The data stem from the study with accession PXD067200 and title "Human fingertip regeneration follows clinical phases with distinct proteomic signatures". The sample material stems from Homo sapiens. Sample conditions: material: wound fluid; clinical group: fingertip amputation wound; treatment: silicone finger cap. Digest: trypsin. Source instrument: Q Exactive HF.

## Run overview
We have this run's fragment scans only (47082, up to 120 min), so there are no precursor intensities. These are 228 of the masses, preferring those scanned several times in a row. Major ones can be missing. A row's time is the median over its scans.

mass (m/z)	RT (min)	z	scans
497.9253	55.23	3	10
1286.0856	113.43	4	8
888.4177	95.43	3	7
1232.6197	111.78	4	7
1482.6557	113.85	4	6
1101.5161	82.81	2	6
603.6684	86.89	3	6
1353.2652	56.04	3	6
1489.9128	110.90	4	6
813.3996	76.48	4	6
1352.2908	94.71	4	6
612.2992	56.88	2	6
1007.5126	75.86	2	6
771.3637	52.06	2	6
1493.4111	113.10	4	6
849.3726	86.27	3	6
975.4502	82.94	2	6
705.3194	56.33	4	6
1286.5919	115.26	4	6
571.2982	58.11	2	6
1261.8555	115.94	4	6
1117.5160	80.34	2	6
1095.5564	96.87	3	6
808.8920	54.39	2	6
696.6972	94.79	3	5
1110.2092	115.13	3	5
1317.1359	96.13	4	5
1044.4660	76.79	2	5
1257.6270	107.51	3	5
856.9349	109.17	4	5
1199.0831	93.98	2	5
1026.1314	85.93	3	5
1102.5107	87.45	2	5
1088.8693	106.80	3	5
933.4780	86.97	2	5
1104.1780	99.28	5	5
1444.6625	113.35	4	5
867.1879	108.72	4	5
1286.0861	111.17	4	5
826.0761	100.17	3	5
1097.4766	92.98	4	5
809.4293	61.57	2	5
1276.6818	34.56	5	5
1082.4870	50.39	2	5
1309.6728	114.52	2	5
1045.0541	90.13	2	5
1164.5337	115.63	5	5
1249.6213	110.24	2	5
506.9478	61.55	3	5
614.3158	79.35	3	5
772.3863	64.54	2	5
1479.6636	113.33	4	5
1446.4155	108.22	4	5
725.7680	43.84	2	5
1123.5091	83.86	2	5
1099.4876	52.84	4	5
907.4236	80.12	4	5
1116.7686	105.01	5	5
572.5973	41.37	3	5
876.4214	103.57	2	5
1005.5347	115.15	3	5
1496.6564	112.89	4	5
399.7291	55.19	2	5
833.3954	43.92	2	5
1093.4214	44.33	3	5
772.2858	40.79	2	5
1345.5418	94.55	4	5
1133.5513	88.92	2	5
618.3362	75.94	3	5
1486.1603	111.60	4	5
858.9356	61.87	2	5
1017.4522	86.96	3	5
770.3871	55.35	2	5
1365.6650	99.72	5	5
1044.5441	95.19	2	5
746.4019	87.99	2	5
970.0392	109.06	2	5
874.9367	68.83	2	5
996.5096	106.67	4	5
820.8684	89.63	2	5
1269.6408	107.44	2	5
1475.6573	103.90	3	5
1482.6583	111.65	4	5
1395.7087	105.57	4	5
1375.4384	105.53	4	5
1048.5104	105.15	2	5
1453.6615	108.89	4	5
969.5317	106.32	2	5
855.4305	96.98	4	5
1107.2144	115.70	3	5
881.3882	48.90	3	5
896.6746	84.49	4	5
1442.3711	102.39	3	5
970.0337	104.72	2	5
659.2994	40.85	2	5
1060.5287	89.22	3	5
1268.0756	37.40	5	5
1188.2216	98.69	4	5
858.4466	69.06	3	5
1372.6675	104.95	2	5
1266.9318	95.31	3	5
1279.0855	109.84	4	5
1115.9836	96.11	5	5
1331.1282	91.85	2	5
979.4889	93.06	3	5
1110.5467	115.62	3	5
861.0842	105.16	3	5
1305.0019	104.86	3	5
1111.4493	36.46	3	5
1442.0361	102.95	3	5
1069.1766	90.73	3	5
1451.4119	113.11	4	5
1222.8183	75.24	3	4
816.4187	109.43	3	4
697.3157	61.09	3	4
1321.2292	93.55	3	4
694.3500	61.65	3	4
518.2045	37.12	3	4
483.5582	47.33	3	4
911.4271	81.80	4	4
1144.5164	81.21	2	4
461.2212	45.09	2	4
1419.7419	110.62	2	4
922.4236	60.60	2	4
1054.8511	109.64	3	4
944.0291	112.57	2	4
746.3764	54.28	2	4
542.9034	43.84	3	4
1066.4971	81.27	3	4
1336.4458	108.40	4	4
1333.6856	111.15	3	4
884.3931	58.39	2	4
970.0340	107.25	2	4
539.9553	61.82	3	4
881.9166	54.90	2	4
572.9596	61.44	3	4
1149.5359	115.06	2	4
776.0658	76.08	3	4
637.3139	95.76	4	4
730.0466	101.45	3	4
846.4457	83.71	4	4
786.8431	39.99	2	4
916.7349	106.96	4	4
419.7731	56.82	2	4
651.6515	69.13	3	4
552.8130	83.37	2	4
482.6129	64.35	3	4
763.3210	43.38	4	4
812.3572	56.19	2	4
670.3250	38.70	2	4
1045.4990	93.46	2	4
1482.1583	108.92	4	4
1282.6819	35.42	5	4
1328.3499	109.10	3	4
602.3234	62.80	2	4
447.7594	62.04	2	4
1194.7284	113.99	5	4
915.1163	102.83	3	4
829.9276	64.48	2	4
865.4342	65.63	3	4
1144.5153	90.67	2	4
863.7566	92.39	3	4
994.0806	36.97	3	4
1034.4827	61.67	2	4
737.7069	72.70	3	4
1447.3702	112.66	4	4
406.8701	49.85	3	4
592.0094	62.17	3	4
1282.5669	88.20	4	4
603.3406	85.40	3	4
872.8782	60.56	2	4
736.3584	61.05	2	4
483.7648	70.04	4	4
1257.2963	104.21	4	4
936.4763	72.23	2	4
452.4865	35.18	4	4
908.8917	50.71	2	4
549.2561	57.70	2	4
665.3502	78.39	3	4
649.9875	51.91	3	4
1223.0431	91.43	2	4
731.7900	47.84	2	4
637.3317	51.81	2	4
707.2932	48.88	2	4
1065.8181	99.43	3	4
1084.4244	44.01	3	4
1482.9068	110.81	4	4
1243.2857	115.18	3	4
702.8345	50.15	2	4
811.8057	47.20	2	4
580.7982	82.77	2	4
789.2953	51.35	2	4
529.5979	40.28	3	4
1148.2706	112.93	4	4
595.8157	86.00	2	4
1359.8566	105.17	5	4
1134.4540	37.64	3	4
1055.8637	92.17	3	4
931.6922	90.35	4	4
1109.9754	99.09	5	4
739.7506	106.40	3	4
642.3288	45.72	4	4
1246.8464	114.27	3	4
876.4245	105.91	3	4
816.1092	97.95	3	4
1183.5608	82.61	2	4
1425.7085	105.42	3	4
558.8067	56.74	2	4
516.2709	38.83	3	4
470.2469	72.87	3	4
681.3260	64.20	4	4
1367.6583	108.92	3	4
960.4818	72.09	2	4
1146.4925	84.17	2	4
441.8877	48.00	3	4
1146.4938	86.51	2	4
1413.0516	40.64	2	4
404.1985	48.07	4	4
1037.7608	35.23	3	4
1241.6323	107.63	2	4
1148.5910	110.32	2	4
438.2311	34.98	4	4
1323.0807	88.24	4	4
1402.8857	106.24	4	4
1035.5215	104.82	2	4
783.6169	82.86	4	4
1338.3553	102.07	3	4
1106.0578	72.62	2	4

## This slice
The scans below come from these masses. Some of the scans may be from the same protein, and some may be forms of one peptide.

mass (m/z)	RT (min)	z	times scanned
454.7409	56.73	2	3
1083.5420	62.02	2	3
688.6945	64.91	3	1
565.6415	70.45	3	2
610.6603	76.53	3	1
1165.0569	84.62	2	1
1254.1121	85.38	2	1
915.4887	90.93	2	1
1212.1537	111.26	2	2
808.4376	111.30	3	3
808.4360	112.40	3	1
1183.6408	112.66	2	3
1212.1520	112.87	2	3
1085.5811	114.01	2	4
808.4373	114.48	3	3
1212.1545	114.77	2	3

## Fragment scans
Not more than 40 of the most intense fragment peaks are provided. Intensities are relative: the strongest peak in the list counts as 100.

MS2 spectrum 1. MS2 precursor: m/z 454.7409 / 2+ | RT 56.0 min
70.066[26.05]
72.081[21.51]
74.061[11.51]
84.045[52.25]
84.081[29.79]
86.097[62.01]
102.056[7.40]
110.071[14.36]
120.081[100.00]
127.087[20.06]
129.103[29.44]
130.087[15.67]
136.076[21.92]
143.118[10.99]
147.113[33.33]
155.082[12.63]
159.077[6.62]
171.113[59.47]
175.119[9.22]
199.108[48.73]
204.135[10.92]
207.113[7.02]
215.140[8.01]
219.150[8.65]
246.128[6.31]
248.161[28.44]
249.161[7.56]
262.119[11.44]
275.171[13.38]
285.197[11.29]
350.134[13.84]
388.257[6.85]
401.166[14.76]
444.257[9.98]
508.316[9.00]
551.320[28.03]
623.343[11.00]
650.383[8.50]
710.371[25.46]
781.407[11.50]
Peak identities: y1 = 147.113; y2 = 248.161; y4 = 508.316; y5 = 623.343; y6 = 710.371; y7 = 781.407; b2 = 199.108; b4 = 401.166; y1-H2O = 129.103; y1-NH3 = 130.087; a2 = 171.113; internal AS = 159.077; internal IT = 215.140; internal SDF = 350.134; immonium T = 74.061; immonium K-NH3 = 84.081; immonium L/I = 86.097; immonium F = 120.081
ID: (+26.02)-TASDFITK - 85%

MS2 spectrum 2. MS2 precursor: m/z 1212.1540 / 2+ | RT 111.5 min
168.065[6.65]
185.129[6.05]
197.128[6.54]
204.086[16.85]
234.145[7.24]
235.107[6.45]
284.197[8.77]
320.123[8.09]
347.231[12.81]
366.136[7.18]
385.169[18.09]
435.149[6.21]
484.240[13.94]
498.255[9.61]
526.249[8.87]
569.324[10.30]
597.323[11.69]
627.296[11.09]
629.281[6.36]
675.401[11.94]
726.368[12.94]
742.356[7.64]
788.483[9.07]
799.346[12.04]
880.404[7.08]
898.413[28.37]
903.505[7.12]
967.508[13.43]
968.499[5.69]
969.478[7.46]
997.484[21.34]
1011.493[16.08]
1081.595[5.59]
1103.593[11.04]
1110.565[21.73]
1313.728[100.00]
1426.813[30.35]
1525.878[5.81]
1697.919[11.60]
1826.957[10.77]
Peak identities: y2 = 234.145; y3 = 347.231; y6 = 675.401; y7 = 788.483; y8 = 903.505; y10 = 1103.593; y12 = 1313.728; y13 = 1426.813; y14 = 1525.878; y15 = 1697.919; y16 = 1826.957; b2 = 197.128; b5 = 484.240; b6 = 597.323; b7 = 726.368; b8 = 898.413; b9 = 997.484; b10 = 1110.565; b8-H2O = 880.404; a6 = 569.324; internal LA = 185.129; internal PTAD = 385.169; internal PTADL = 498.255; internal PLAED = 526.249; internal PTADLE = 627.296
ID: VPTADLED(+57.02)VLPLAEDITNILSK - 90%

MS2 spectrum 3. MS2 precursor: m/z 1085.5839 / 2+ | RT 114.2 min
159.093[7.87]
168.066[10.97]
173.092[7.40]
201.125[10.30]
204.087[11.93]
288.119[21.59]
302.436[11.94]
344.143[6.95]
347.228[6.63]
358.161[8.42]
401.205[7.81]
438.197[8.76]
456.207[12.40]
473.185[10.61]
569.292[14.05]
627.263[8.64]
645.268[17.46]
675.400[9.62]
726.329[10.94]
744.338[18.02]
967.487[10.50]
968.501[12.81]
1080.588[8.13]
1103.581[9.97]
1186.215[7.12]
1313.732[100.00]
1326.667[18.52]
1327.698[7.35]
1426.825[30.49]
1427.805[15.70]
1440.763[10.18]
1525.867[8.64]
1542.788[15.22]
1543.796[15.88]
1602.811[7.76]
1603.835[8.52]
Compared with scan 2, the neutral mass is about 253.14 Da lighter. The peaks in common include that scan's y3, y6, y10, y12, y13 and y14. Moved by the same mass: that scan's b8 to 645.268 (b6 here), b9 to 744.338 (b7 here).
Peak identities: y3 = 347.228; y6 = 675.400; y10 = 1103.581; y12 = 1313.732; y13 = 1426.825; y14 = 1525.867; b2 = 173.092; b3 = 288.119; b4 = 401.205; b6 = 645.268; b7 = 744.338; b6-H2O = 627.263; b7-H2O = 726.329; internal LS = 201.125; internal EDV = 344.143; internal DLE = 358.161; internal DLED = 473.185
ID: TADLEDVLPLAEDITNILSK - 90%

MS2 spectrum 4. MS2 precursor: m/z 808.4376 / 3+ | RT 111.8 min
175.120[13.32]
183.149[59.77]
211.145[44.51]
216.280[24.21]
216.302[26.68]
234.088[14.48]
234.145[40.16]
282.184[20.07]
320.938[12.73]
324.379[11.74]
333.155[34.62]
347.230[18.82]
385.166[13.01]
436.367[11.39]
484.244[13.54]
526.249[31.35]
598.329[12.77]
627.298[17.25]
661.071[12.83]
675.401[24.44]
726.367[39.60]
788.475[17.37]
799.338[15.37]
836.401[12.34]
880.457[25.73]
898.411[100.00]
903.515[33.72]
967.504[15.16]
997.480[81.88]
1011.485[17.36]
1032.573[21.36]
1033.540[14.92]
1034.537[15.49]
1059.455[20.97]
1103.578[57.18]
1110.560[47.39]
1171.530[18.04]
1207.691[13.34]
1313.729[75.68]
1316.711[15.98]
The same neutral mass as scan 2, in a different charge state and at about the same time. The peaks in common include scan 2's b10, y2, y3, y6, y7, y8, y10 and y12.
Peak identities: y2 = 234.145; y3 = 347.230; y6 = 675.401; y7 = 788.475; y8 = 903.515; y9 = 1032.573; y10 = 1103.578; y12 = 1313.729; b5 = 484.244; b7 = 726.367; b8 = 898.411; b9 = 997.480; b10 = 1110.560; internal LP-CO = 183.149; internal LP = 211.145; internal PLAED = 526.249; internal PTADLE = 627.298
ID: VPTADLED(+57.02)VLPLAEDITNILSK - 50%; else VPTADLE(+57.02)DVLPLAEDITNILSK - 20%

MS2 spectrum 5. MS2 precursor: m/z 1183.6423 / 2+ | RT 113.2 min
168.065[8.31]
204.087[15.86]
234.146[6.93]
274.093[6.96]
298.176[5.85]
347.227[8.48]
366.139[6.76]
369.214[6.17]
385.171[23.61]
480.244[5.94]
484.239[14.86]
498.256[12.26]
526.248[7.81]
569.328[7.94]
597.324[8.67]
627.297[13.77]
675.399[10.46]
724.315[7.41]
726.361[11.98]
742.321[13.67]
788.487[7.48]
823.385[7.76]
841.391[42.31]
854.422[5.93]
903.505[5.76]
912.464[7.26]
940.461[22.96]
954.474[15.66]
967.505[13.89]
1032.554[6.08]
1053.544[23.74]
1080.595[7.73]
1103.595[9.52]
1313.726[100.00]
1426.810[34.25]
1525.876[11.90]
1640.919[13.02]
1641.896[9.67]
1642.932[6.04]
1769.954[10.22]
Relative to scan 2, this peptide measures about 57.02 Da lighter. The peaks in common include scan 2's y3, y6, y7, y8, y10, y12, y13 and y14. Moved by the same mass: that scan's b8 to 841.391, b9 to 940.461, b10 to 1053.544, y15 to 1640.919, y16 to 1769.954.
Peak identities: y2 = 234.146; y3 = 347.227; y6 = 675.399; y7 = 788.487; y8 = 903.505; y9 = 1032.554; y10 = 1103.595; y12 = 1313.726; y13 = 1426.810; y14 = 1525.876; y15 = 1640.919; y16 = 1769.954; b3 = 298.176; b4 = 369.214; b5 = 484.239; b6 = 597.324; b7 = 726.361; b8 = 841.391; b9 = 940.461; b10 = 1053.544; b8-H2O = 823.385; a6 = 569.328; a9 = 912.464; internal PTAD = 385.171; internal PTADL = 498.256; internal PLAED = 526.248; internal PTADLE = 627.297
ID: VPTADLEDVLPLAEDITNILSK - 99%

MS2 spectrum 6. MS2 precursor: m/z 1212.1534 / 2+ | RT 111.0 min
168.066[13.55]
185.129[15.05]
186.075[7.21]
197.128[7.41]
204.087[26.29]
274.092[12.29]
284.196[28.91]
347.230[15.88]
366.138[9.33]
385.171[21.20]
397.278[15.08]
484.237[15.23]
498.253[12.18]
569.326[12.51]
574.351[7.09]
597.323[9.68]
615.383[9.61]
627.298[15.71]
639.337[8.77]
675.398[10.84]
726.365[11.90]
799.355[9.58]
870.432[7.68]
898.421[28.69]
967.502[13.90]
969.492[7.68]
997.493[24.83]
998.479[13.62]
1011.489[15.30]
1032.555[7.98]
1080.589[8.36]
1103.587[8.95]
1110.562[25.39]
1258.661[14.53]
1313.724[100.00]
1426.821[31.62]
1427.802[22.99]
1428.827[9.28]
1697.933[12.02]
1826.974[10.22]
Same precursor as scan 2. The peaks in common include scan 2's b10, y3, y6, y10, y12, y13, y15 and y16.
Peak identities: y3 = 347.230; y5 = 574.351; y6 = 675.398; y9 = 1032.555; y10 = 1103.587; y12 = 1313.724; y13 = 1426.821; y15 = 1697.933; y16 = 1826.974; b2 = 197.128; b5 = 484.237; b6 = 597.323; b7 = 726.365; b8 = 898.421; b9 = 997.493; b10 = 1110.562; a6 = 569.326; a9 = 969.492; internal LA = 185.129; internal PTAD = 385.171; internal PTADL = 498.253; internal PTADLE = 627.298; internal PLAEDI = 639.337
ID: VPTADLED(+57.02)VLPLAEDITNILSK - 90%

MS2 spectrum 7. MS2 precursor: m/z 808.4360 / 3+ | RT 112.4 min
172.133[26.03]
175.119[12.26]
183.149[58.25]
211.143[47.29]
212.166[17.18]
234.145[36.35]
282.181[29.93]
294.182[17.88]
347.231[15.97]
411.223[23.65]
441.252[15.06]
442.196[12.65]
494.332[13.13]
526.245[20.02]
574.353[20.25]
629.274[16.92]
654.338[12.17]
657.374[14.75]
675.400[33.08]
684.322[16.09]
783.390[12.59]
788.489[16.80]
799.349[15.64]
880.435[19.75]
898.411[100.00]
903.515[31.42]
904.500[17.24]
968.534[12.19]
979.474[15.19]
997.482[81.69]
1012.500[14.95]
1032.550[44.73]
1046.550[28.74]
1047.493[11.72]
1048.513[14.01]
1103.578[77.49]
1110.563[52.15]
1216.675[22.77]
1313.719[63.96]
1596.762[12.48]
Peak identities: y2 = 234.145; y3 = 347.231; y5 = 574.353; y6 = 675.400; y7 = 788.489; y8 = 903.515; y9 = 1032.550; y10 = 1103.578; y11 = 1216.675; y12 = 1313.719; y12++ = 657.374; b6 = 654.338; b7 = 783.390; b8 = 898.411; b9 = 997.482; b10 = 1110.563; b9-H2O = 979.474; internal LP-CO = 183.149; internal LP = 211.143; internal PLA = 282.181; internal PLAE = 411.223; internal PLAED = 526.245; internal PTAD(+57.02)LE = 684.322
ID: VPTAD(+57.02)LEDVLPLAEDITNILSK - 40%; else (+57.02)-VPTADLEDVLPLAEDITNILSK - 20%; else VPTADLE(+57.02)DVLPLAEDITNILSK - 5%

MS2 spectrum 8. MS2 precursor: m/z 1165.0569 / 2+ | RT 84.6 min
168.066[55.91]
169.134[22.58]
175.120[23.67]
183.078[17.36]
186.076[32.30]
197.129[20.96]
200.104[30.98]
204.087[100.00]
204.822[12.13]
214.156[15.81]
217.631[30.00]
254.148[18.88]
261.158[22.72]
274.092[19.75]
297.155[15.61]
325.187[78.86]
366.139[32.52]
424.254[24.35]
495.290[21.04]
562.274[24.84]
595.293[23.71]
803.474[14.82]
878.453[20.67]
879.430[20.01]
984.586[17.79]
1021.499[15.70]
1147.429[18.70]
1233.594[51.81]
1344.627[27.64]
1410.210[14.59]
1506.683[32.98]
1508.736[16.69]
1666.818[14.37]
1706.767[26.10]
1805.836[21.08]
Peak identities: y3 = 261.158; y9 = 1021.499; y11 = 1233.594; y14 = 1506.683; y16 = 1706.767; y17 = 1805.836; b2 = 200.104; b3 = 297.155; y12-H2O = 1344.627; b2-NH3 = 183.078; internal QPV = 325.187; internal PVQV = 424.254; internal PVQVA = 495.290
ID: AQPVQVAEGSEPDGFWE(+57.02)ALGGK - 35%

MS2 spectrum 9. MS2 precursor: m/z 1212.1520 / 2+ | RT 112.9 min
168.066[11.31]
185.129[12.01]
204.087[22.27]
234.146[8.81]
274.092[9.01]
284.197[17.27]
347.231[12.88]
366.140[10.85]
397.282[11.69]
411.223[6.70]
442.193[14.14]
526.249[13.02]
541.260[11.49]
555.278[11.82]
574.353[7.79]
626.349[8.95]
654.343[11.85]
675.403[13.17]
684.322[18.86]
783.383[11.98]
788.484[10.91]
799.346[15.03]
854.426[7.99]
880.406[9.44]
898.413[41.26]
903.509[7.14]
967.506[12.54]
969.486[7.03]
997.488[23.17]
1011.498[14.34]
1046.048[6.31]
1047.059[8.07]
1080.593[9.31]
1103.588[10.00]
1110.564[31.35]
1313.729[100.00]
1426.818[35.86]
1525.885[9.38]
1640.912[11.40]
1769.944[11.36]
The same precursor as scan 6, but 2 min later. A modification may sit on another residue here, which would move the fragments between the two sites. Shared peaks include that scan's b9, b10, y3, y5, y6, y10, y12 and y13.
Peak identities: y2 = 234.146; y3 = 347.231; y5 = 574.353; y6 = 675.403; y7 = 788.484; y8 = 903.509; y10 = 1103.588; y12 = 1313.729; y13 = 1426.818; y14 = 1525.885; y15 = 1640.912; y16 = 1769.944; b5 = 541.260; b6 = 654.343; b7 = 783.383; b8 = 898.413; b9 = 997.488; b10 = 1110.564; b8-H2O = 880.406; a6 = 626.349; a9 = 969.486; internal LA = 185.129; internal PLAE = 411.223; internal PLAED = 526.249
ID: (+57.02)-VPTADLEDVLPLAEDITNILSK - 50%; else VPTAD(+57.02)LEDVLPLAEDITNILSK - 20%

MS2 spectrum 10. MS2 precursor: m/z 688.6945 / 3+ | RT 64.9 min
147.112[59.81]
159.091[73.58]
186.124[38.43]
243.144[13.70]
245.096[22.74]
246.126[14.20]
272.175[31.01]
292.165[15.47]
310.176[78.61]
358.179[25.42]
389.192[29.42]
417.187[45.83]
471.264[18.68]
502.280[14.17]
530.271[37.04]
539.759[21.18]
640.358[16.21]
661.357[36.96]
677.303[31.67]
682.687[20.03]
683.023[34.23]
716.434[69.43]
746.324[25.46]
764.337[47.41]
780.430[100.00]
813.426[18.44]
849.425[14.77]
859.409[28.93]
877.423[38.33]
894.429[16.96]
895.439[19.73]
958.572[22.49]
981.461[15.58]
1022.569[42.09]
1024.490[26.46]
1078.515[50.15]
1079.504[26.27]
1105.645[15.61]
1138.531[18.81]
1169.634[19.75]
Peak identities: y1 = 147.112; y2 = 310.176; y6 = 780.430; y9 = 1022.569; y10 = 1169.634; b8 = 895.439; y2-H2O = 292.165; y6-CH4SO = 716.434; y9-CH4SO = 958.572; y10-CH4SO = 1105.645; b4-H2O = 417.187; b5-H2O = 530.271; b6-H2O = 677.303; b7-H2O = 764.337; b8-H2O = 877.423; b9-H2O = 1024.490; b11-H2O = 1138.531; precursor-H2O+++ = 682.687; precursor-NH3+++ = 683.023; internal GK = 186.124; internal GGK = 243.144; internal PM(+15.99) = 245.096; internal PM(+15.99)I = 358.179; internal PM(+15.99)II = 471.264
ID: EPAHLM(+15.99)SLFGGKPM(+15.99)IIYK - 90%

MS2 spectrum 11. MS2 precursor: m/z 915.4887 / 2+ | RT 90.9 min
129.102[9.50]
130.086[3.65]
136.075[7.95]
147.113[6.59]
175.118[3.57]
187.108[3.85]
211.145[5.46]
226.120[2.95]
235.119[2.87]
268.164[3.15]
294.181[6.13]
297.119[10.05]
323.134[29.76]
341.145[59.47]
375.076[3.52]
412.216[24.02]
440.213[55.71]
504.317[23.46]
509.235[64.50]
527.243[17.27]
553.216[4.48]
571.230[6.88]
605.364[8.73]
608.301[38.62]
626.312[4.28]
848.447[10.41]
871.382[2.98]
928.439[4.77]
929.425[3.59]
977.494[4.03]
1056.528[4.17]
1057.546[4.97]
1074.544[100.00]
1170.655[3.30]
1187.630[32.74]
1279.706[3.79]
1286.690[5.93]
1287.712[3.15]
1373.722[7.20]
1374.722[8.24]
Peak identities: y1 = 147.113; y2 = 294.181; y4 = 504.317; y5 = 605.364; y8 = 848.447; y9 = 977.494; y10 = 1074.544; y11 = 1187.630; y12 = 1286.690; y13 = 1373.722; y1-H2O = 129.102; y1-NH3 = 130.086; y10-H2O = 1056.528; b3-NH3 = 341.145; b4-NH3 = 440.213; b5-NH3 = 527.243; b6-NH3 = 626.312; internal VS = 187.108; internal LP = 211.145; y13 M+1 = 1374.722
ID: QTQVSVLPEGGETPLFK - 99%

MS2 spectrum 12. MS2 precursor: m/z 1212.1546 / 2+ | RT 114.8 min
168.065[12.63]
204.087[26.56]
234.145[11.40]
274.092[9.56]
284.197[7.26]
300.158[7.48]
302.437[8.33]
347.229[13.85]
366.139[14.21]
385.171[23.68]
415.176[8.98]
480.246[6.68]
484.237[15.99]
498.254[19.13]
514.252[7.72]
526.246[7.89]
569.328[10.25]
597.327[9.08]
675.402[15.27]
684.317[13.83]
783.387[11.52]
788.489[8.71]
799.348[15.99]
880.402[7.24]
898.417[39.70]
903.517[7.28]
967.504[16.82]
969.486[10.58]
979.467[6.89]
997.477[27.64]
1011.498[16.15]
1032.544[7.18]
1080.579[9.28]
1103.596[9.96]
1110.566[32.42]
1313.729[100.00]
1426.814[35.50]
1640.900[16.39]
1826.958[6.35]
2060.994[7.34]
Same precursor as scan 2, but 3 min later. A modification may sit on another residue here, which would move the fragments between the two sites. The peaks in common include that scan's y3, y6, y7, y8, y10, y12, y13 and y16.
Peak identities: y2 = 234.145; y3 = 347.229; y6 = 675.402; y7 = 788.489; y8 = 903.517; y9 = 1032.544; y10 = 1103.596; y12 = 1313.729; y13 = 1426.814; y15 = 1640.900; y16 = 1826.958; b5 = 484.237; b6 = 597.327; b7 = 783.387; b8 = 898.417; b9 = 997.477; b10 = 1110.566; b8-H2O = 880.402; b9-H2O = 979.467; a6 = 569.328; a9 = 969.486; internal LE(+57.02) = 300.158; internal PTAD = 385.171; internal PTADL = 498.254; internal LE(+57.02)DV = 514.252; internal PTADLE(+57.02) = 684.317
ID: VPTADLE(+57.02)DVLPLAEDITNILSK - 90%

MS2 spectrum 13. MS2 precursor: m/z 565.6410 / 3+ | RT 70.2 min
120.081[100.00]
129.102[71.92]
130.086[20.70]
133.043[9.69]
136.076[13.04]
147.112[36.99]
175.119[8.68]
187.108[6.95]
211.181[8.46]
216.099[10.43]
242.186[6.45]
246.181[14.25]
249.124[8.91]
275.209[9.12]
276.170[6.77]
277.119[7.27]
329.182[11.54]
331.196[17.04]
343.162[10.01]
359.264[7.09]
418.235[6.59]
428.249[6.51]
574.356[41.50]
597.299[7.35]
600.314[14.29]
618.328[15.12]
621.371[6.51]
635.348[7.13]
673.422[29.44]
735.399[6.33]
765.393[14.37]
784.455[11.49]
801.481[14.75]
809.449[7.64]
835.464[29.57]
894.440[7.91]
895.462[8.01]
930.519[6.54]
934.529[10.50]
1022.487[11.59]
Peak identities: y1 = 147.112; y2 = 246.181; y3 = 359.264; y5 = 574.356; y6 = 673.422; y7 = 801.481; y8 = 930.519; b2 = 276.170; b6 = 618.328; b7 = 765.393; b8 = 894.440; b9 = 1022.487; y1-H2O = 129.102; y1-NH3 = 130.086; y7-NH3 = 784.455; b6-H2O = 600.314; internal VS = 187.108; internal SQ = 216.099; internal TF = 249.124; internal FE = 277.119; internal SQL = 329.182; internal PSGT = 343.162; internal VSQL = 428.249; immonium F = 120.081
ID: KFPSGTFEQVSQLVK - 99%

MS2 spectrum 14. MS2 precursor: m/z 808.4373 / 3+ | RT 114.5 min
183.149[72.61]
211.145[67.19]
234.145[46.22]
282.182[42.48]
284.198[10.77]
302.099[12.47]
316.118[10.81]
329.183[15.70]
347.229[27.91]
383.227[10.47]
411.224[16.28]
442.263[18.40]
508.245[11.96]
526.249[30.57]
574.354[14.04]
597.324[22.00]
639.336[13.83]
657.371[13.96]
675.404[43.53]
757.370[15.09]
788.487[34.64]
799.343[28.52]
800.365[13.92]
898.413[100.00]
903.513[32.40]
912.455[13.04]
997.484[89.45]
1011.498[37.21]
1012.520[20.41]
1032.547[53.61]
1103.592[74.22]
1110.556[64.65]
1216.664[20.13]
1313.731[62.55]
Peak identities: y2 = 234.145; y3 = 347.229; y5 = 574.354; y6 = 675.404; y7 = 788.487; y8 = 903.513; y9 = 1032.547; y10 = 1103.592; y12 = 1313.731; y12++ = 657.371; b6 = 597.324; b8 = 898.413; b9 = 997.484; b10 = 1110.556; internal LP-CO = 183.149; internal LP = 211.145; internal PLA = 282.182; internal ED(+57.02) = 302.099; internal ITN = 329.183; internal PLAE = 411.224; internal ITNI = 442.263; internal PLAED = 526.249; internal PLAEDI = 639.336
ID: VPTADLED(+57.02)VLPLAEDITNILSK - 35%; else VPTADLE(+57.02)DVLPLAEDITNILSK - 35%

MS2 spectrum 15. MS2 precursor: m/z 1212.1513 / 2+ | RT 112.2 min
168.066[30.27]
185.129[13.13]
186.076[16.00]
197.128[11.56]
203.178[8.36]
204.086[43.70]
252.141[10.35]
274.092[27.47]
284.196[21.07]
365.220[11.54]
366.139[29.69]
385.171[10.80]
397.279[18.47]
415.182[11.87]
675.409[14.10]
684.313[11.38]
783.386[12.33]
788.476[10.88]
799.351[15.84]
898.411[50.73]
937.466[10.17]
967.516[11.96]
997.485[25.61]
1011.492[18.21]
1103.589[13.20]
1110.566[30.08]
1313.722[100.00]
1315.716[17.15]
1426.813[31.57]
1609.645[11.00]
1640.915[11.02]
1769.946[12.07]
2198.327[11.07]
Peak identities: y6 = 675.409; y7 = 788.476; y10 = 1103.589; y12 = 1313.722; y13 = 1426.813; y15 = 1640.915; y16 = 1769.946; b2 = 197.128; b7 = 783.386; b8 = 898.411; b9 = 997.485; b10 = 1110.566; internal LA = 185.129; internal D(+57.02)LE = 415.182; internal PTAD(+57.02)LE = 684.313
ID: VPTAD(+57.02)LEDVLPLAEDITNILSK - 30%; else (+57.02)-VPTADLEDVLPLAEDITNILSK - 5%

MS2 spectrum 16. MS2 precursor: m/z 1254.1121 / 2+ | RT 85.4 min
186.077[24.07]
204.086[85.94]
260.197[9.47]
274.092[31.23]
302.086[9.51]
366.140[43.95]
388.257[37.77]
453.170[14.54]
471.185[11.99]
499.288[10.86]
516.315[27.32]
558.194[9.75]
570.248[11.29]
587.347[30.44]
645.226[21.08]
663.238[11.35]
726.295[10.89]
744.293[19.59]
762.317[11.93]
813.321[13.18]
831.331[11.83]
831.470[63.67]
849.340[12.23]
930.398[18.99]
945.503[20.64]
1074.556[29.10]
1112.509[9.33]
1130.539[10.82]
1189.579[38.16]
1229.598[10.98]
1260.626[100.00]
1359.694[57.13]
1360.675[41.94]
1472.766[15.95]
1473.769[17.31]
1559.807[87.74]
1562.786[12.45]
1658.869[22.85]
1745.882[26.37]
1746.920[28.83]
Peak identities: y2 = 260.197; y4 = 388.257; y5 = 516.315; y6 = 587.347; y8 = 831.470; y9 = 945.503; y10 = 1074.556; y11 = 1189.579; y12 = 1260.626; y13 = 1359.694; y14 = 1472.766; y15 = 1559.807; y16 = 1658.869; y17 = 1745.882; b8 = 762.317; b9 = 849.340; y5-NH3 = 499.288; b8-H2O = 744.293; b9-H2O = 831.331; b10-H2O = 930.398; b13-H2O = 1229.598; y14 M+1 = 1473.769
ID: VS(+27.99)NGAGTM(+15.99)SVSLVADENPFAQGALK - 45%; else VSNGAGT(+27.99)M(+15.99)SVSLVADENPFAQGALK - 30%; else (+27.99)-VSNGAGTM(+15.99)SVSLVADENPFAQGALK - 5%

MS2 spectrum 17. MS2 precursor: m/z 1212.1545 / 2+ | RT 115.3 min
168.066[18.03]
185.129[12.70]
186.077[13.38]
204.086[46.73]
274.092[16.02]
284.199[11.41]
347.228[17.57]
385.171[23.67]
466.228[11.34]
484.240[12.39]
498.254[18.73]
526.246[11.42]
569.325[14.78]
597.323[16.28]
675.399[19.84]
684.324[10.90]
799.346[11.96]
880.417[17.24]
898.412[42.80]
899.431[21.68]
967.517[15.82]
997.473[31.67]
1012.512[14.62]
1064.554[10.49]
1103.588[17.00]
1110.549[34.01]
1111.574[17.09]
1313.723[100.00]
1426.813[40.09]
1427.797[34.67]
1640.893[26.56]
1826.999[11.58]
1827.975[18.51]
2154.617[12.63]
Peak identities: y3 = 347.228; y6 = 675.399; y10 = 1103.588; y12 = 1313.723; y13 = 1426.813; y15 = 1640.893; y16 = 1826.999; b5 = 484.240; b6 = 597.323; b8 = 898.412; b9 = 997.473; b10 = 1110.549; b5-H2O = 466.228; b8-H2O = 880.417; a6 = 569.325; internal LA = 185.129; internal PTAD = 385.171; internal PTADL = 498.254; internal PLAED = 526.246
ID: VPTADLE(+57.02)DVLPLAEDITNILSK - 35%

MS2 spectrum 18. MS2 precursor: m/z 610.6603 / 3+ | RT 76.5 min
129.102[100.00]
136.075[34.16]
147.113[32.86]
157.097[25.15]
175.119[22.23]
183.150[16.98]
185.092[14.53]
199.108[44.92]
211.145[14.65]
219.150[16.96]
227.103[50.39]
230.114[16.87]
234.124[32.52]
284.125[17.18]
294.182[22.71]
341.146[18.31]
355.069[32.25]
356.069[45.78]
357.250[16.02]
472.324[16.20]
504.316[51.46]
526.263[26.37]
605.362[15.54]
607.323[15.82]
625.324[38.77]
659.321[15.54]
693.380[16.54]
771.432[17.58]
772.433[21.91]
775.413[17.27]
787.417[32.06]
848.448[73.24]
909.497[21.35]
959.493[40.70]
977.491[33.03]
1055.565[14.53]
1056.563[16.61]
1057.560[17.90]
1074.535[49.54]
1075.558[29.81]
Same neutral mass as scan 11, in a different charge state, but 14 min earlier. Shared peaks include that scan's y1, y2, y4, y5, y8, y9 and y10.
Peak identities: y1 = 147.113; y2 = 294.182; y4 = 504.316; y5 = 605.362; y8 = 848.448; y9 = 977.491; y10 = 1074.535; b2 = 230.114; y1-H2O = 129.102; y9-H2O = 959.493; b3-NH3 = 341.146; b5-H2O = 526.263; b6-H2O = 625.324; internal PEG = 284.125
ID: QTQVSVLPEGGETPLFK - 99%

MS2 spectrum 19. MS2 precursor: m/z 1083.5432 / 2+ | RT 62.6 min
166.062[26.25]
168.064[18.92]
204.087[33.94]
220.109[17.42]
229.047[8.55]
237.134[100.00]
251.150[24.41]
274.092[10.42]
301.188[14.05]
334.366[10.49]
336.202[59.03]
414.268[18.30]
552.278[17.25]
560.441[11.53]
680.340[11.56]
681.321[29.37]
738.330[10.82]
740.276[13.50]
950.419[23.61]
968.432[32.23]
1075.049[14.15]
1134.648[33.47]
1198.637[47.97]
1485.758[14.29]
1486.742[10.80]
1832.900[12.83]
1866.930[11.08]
Peak identities: y3 = 301.188; y4 = 414.268; y11 = 1198.637; y14 = 1485.758; b2 = 237.134; b3 = 336.202; b5 = 552.278; b6 = 681.321; b7 = 738.330; b9 = 968.432; y11-CH4SO = 1134.648; b9-H2O = 950.419
ID: VHVSEEGTEPEAM(+15.99)LQVLGPK - 90%

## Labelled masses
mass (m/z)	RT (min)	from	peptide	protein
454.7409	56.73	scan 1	(+26.02)-TASDFITK	GSN
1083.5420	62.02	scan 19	VHVSEEGTEPEAM(+15.99)LQVLGPK	GSN
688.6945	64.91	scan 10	EPAHLM(+15.99)SLFGGKPM(+15.99)IIYK	GSN
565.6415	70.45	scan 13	KFPSGTFEQVSQLVK	GC
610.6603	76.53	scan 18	QTQVSVLPEGGETPLFK	GSN
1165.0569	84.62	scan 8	AQPVQVAEGSEPDGFWE(+57.02)ALGGK (only a guess)	GSN, if the peptide is right
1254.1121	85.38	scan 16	VS(+27.99)NGAGTM(+15.99)SVSLVADENPFAQGALK (site uncertain)	GSN
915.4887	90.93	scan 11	QTQVSVLPEGGETPLFK	GSN
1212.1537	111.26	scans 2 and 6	VPTADLED(+57.02)VLPLAEDITNILSK	GC
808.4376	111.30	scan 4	VPTADLED(+57.02)VLPLAEDITNILSK (uncertain)	GC, if the peptide is right
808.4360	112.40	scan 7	VPTAD(+57.02)LEDVLPLAEDITNILSK (only a guess)	GC, if the peptide is right
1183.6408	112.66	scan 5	VPTADLEDVLPLAEDITNILSK	GC
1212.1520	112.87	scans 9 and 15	(+57.02)-VPTADLEDVLPLAEDITNILSK (uncertain)	GC, if the peptide is right
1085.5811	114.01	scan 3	TADLEDVLPLAEDITNILSK	GC
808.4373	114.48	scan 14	VPTADLED(+57.02)VLPLAEDITNILSK (only a guess)	GC, if the peptide is right
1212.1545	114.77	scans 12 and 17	VPTADLE(+57.02)DVLPLAEDITNILSK	GC

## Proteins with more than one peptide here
- Scans 1, 10, 11, 16, 18 and 19: 5 peptides of Gelsolin (GSN, P06396). These scans cover residues 258-277, 303-327, 361-368, 374-390 and 531-548 of its 782 residues. Scan 8 may belong here too.
- Scans 2, 3, 5, 6, 12 and 13: 3 peptides of Vitamin D-binding protein (GC, P02774). These scans cover residues 51-65 and 243-264 of its 474 residues. Scans 4, 7, 9, 14, 15 and 17 may belong here too.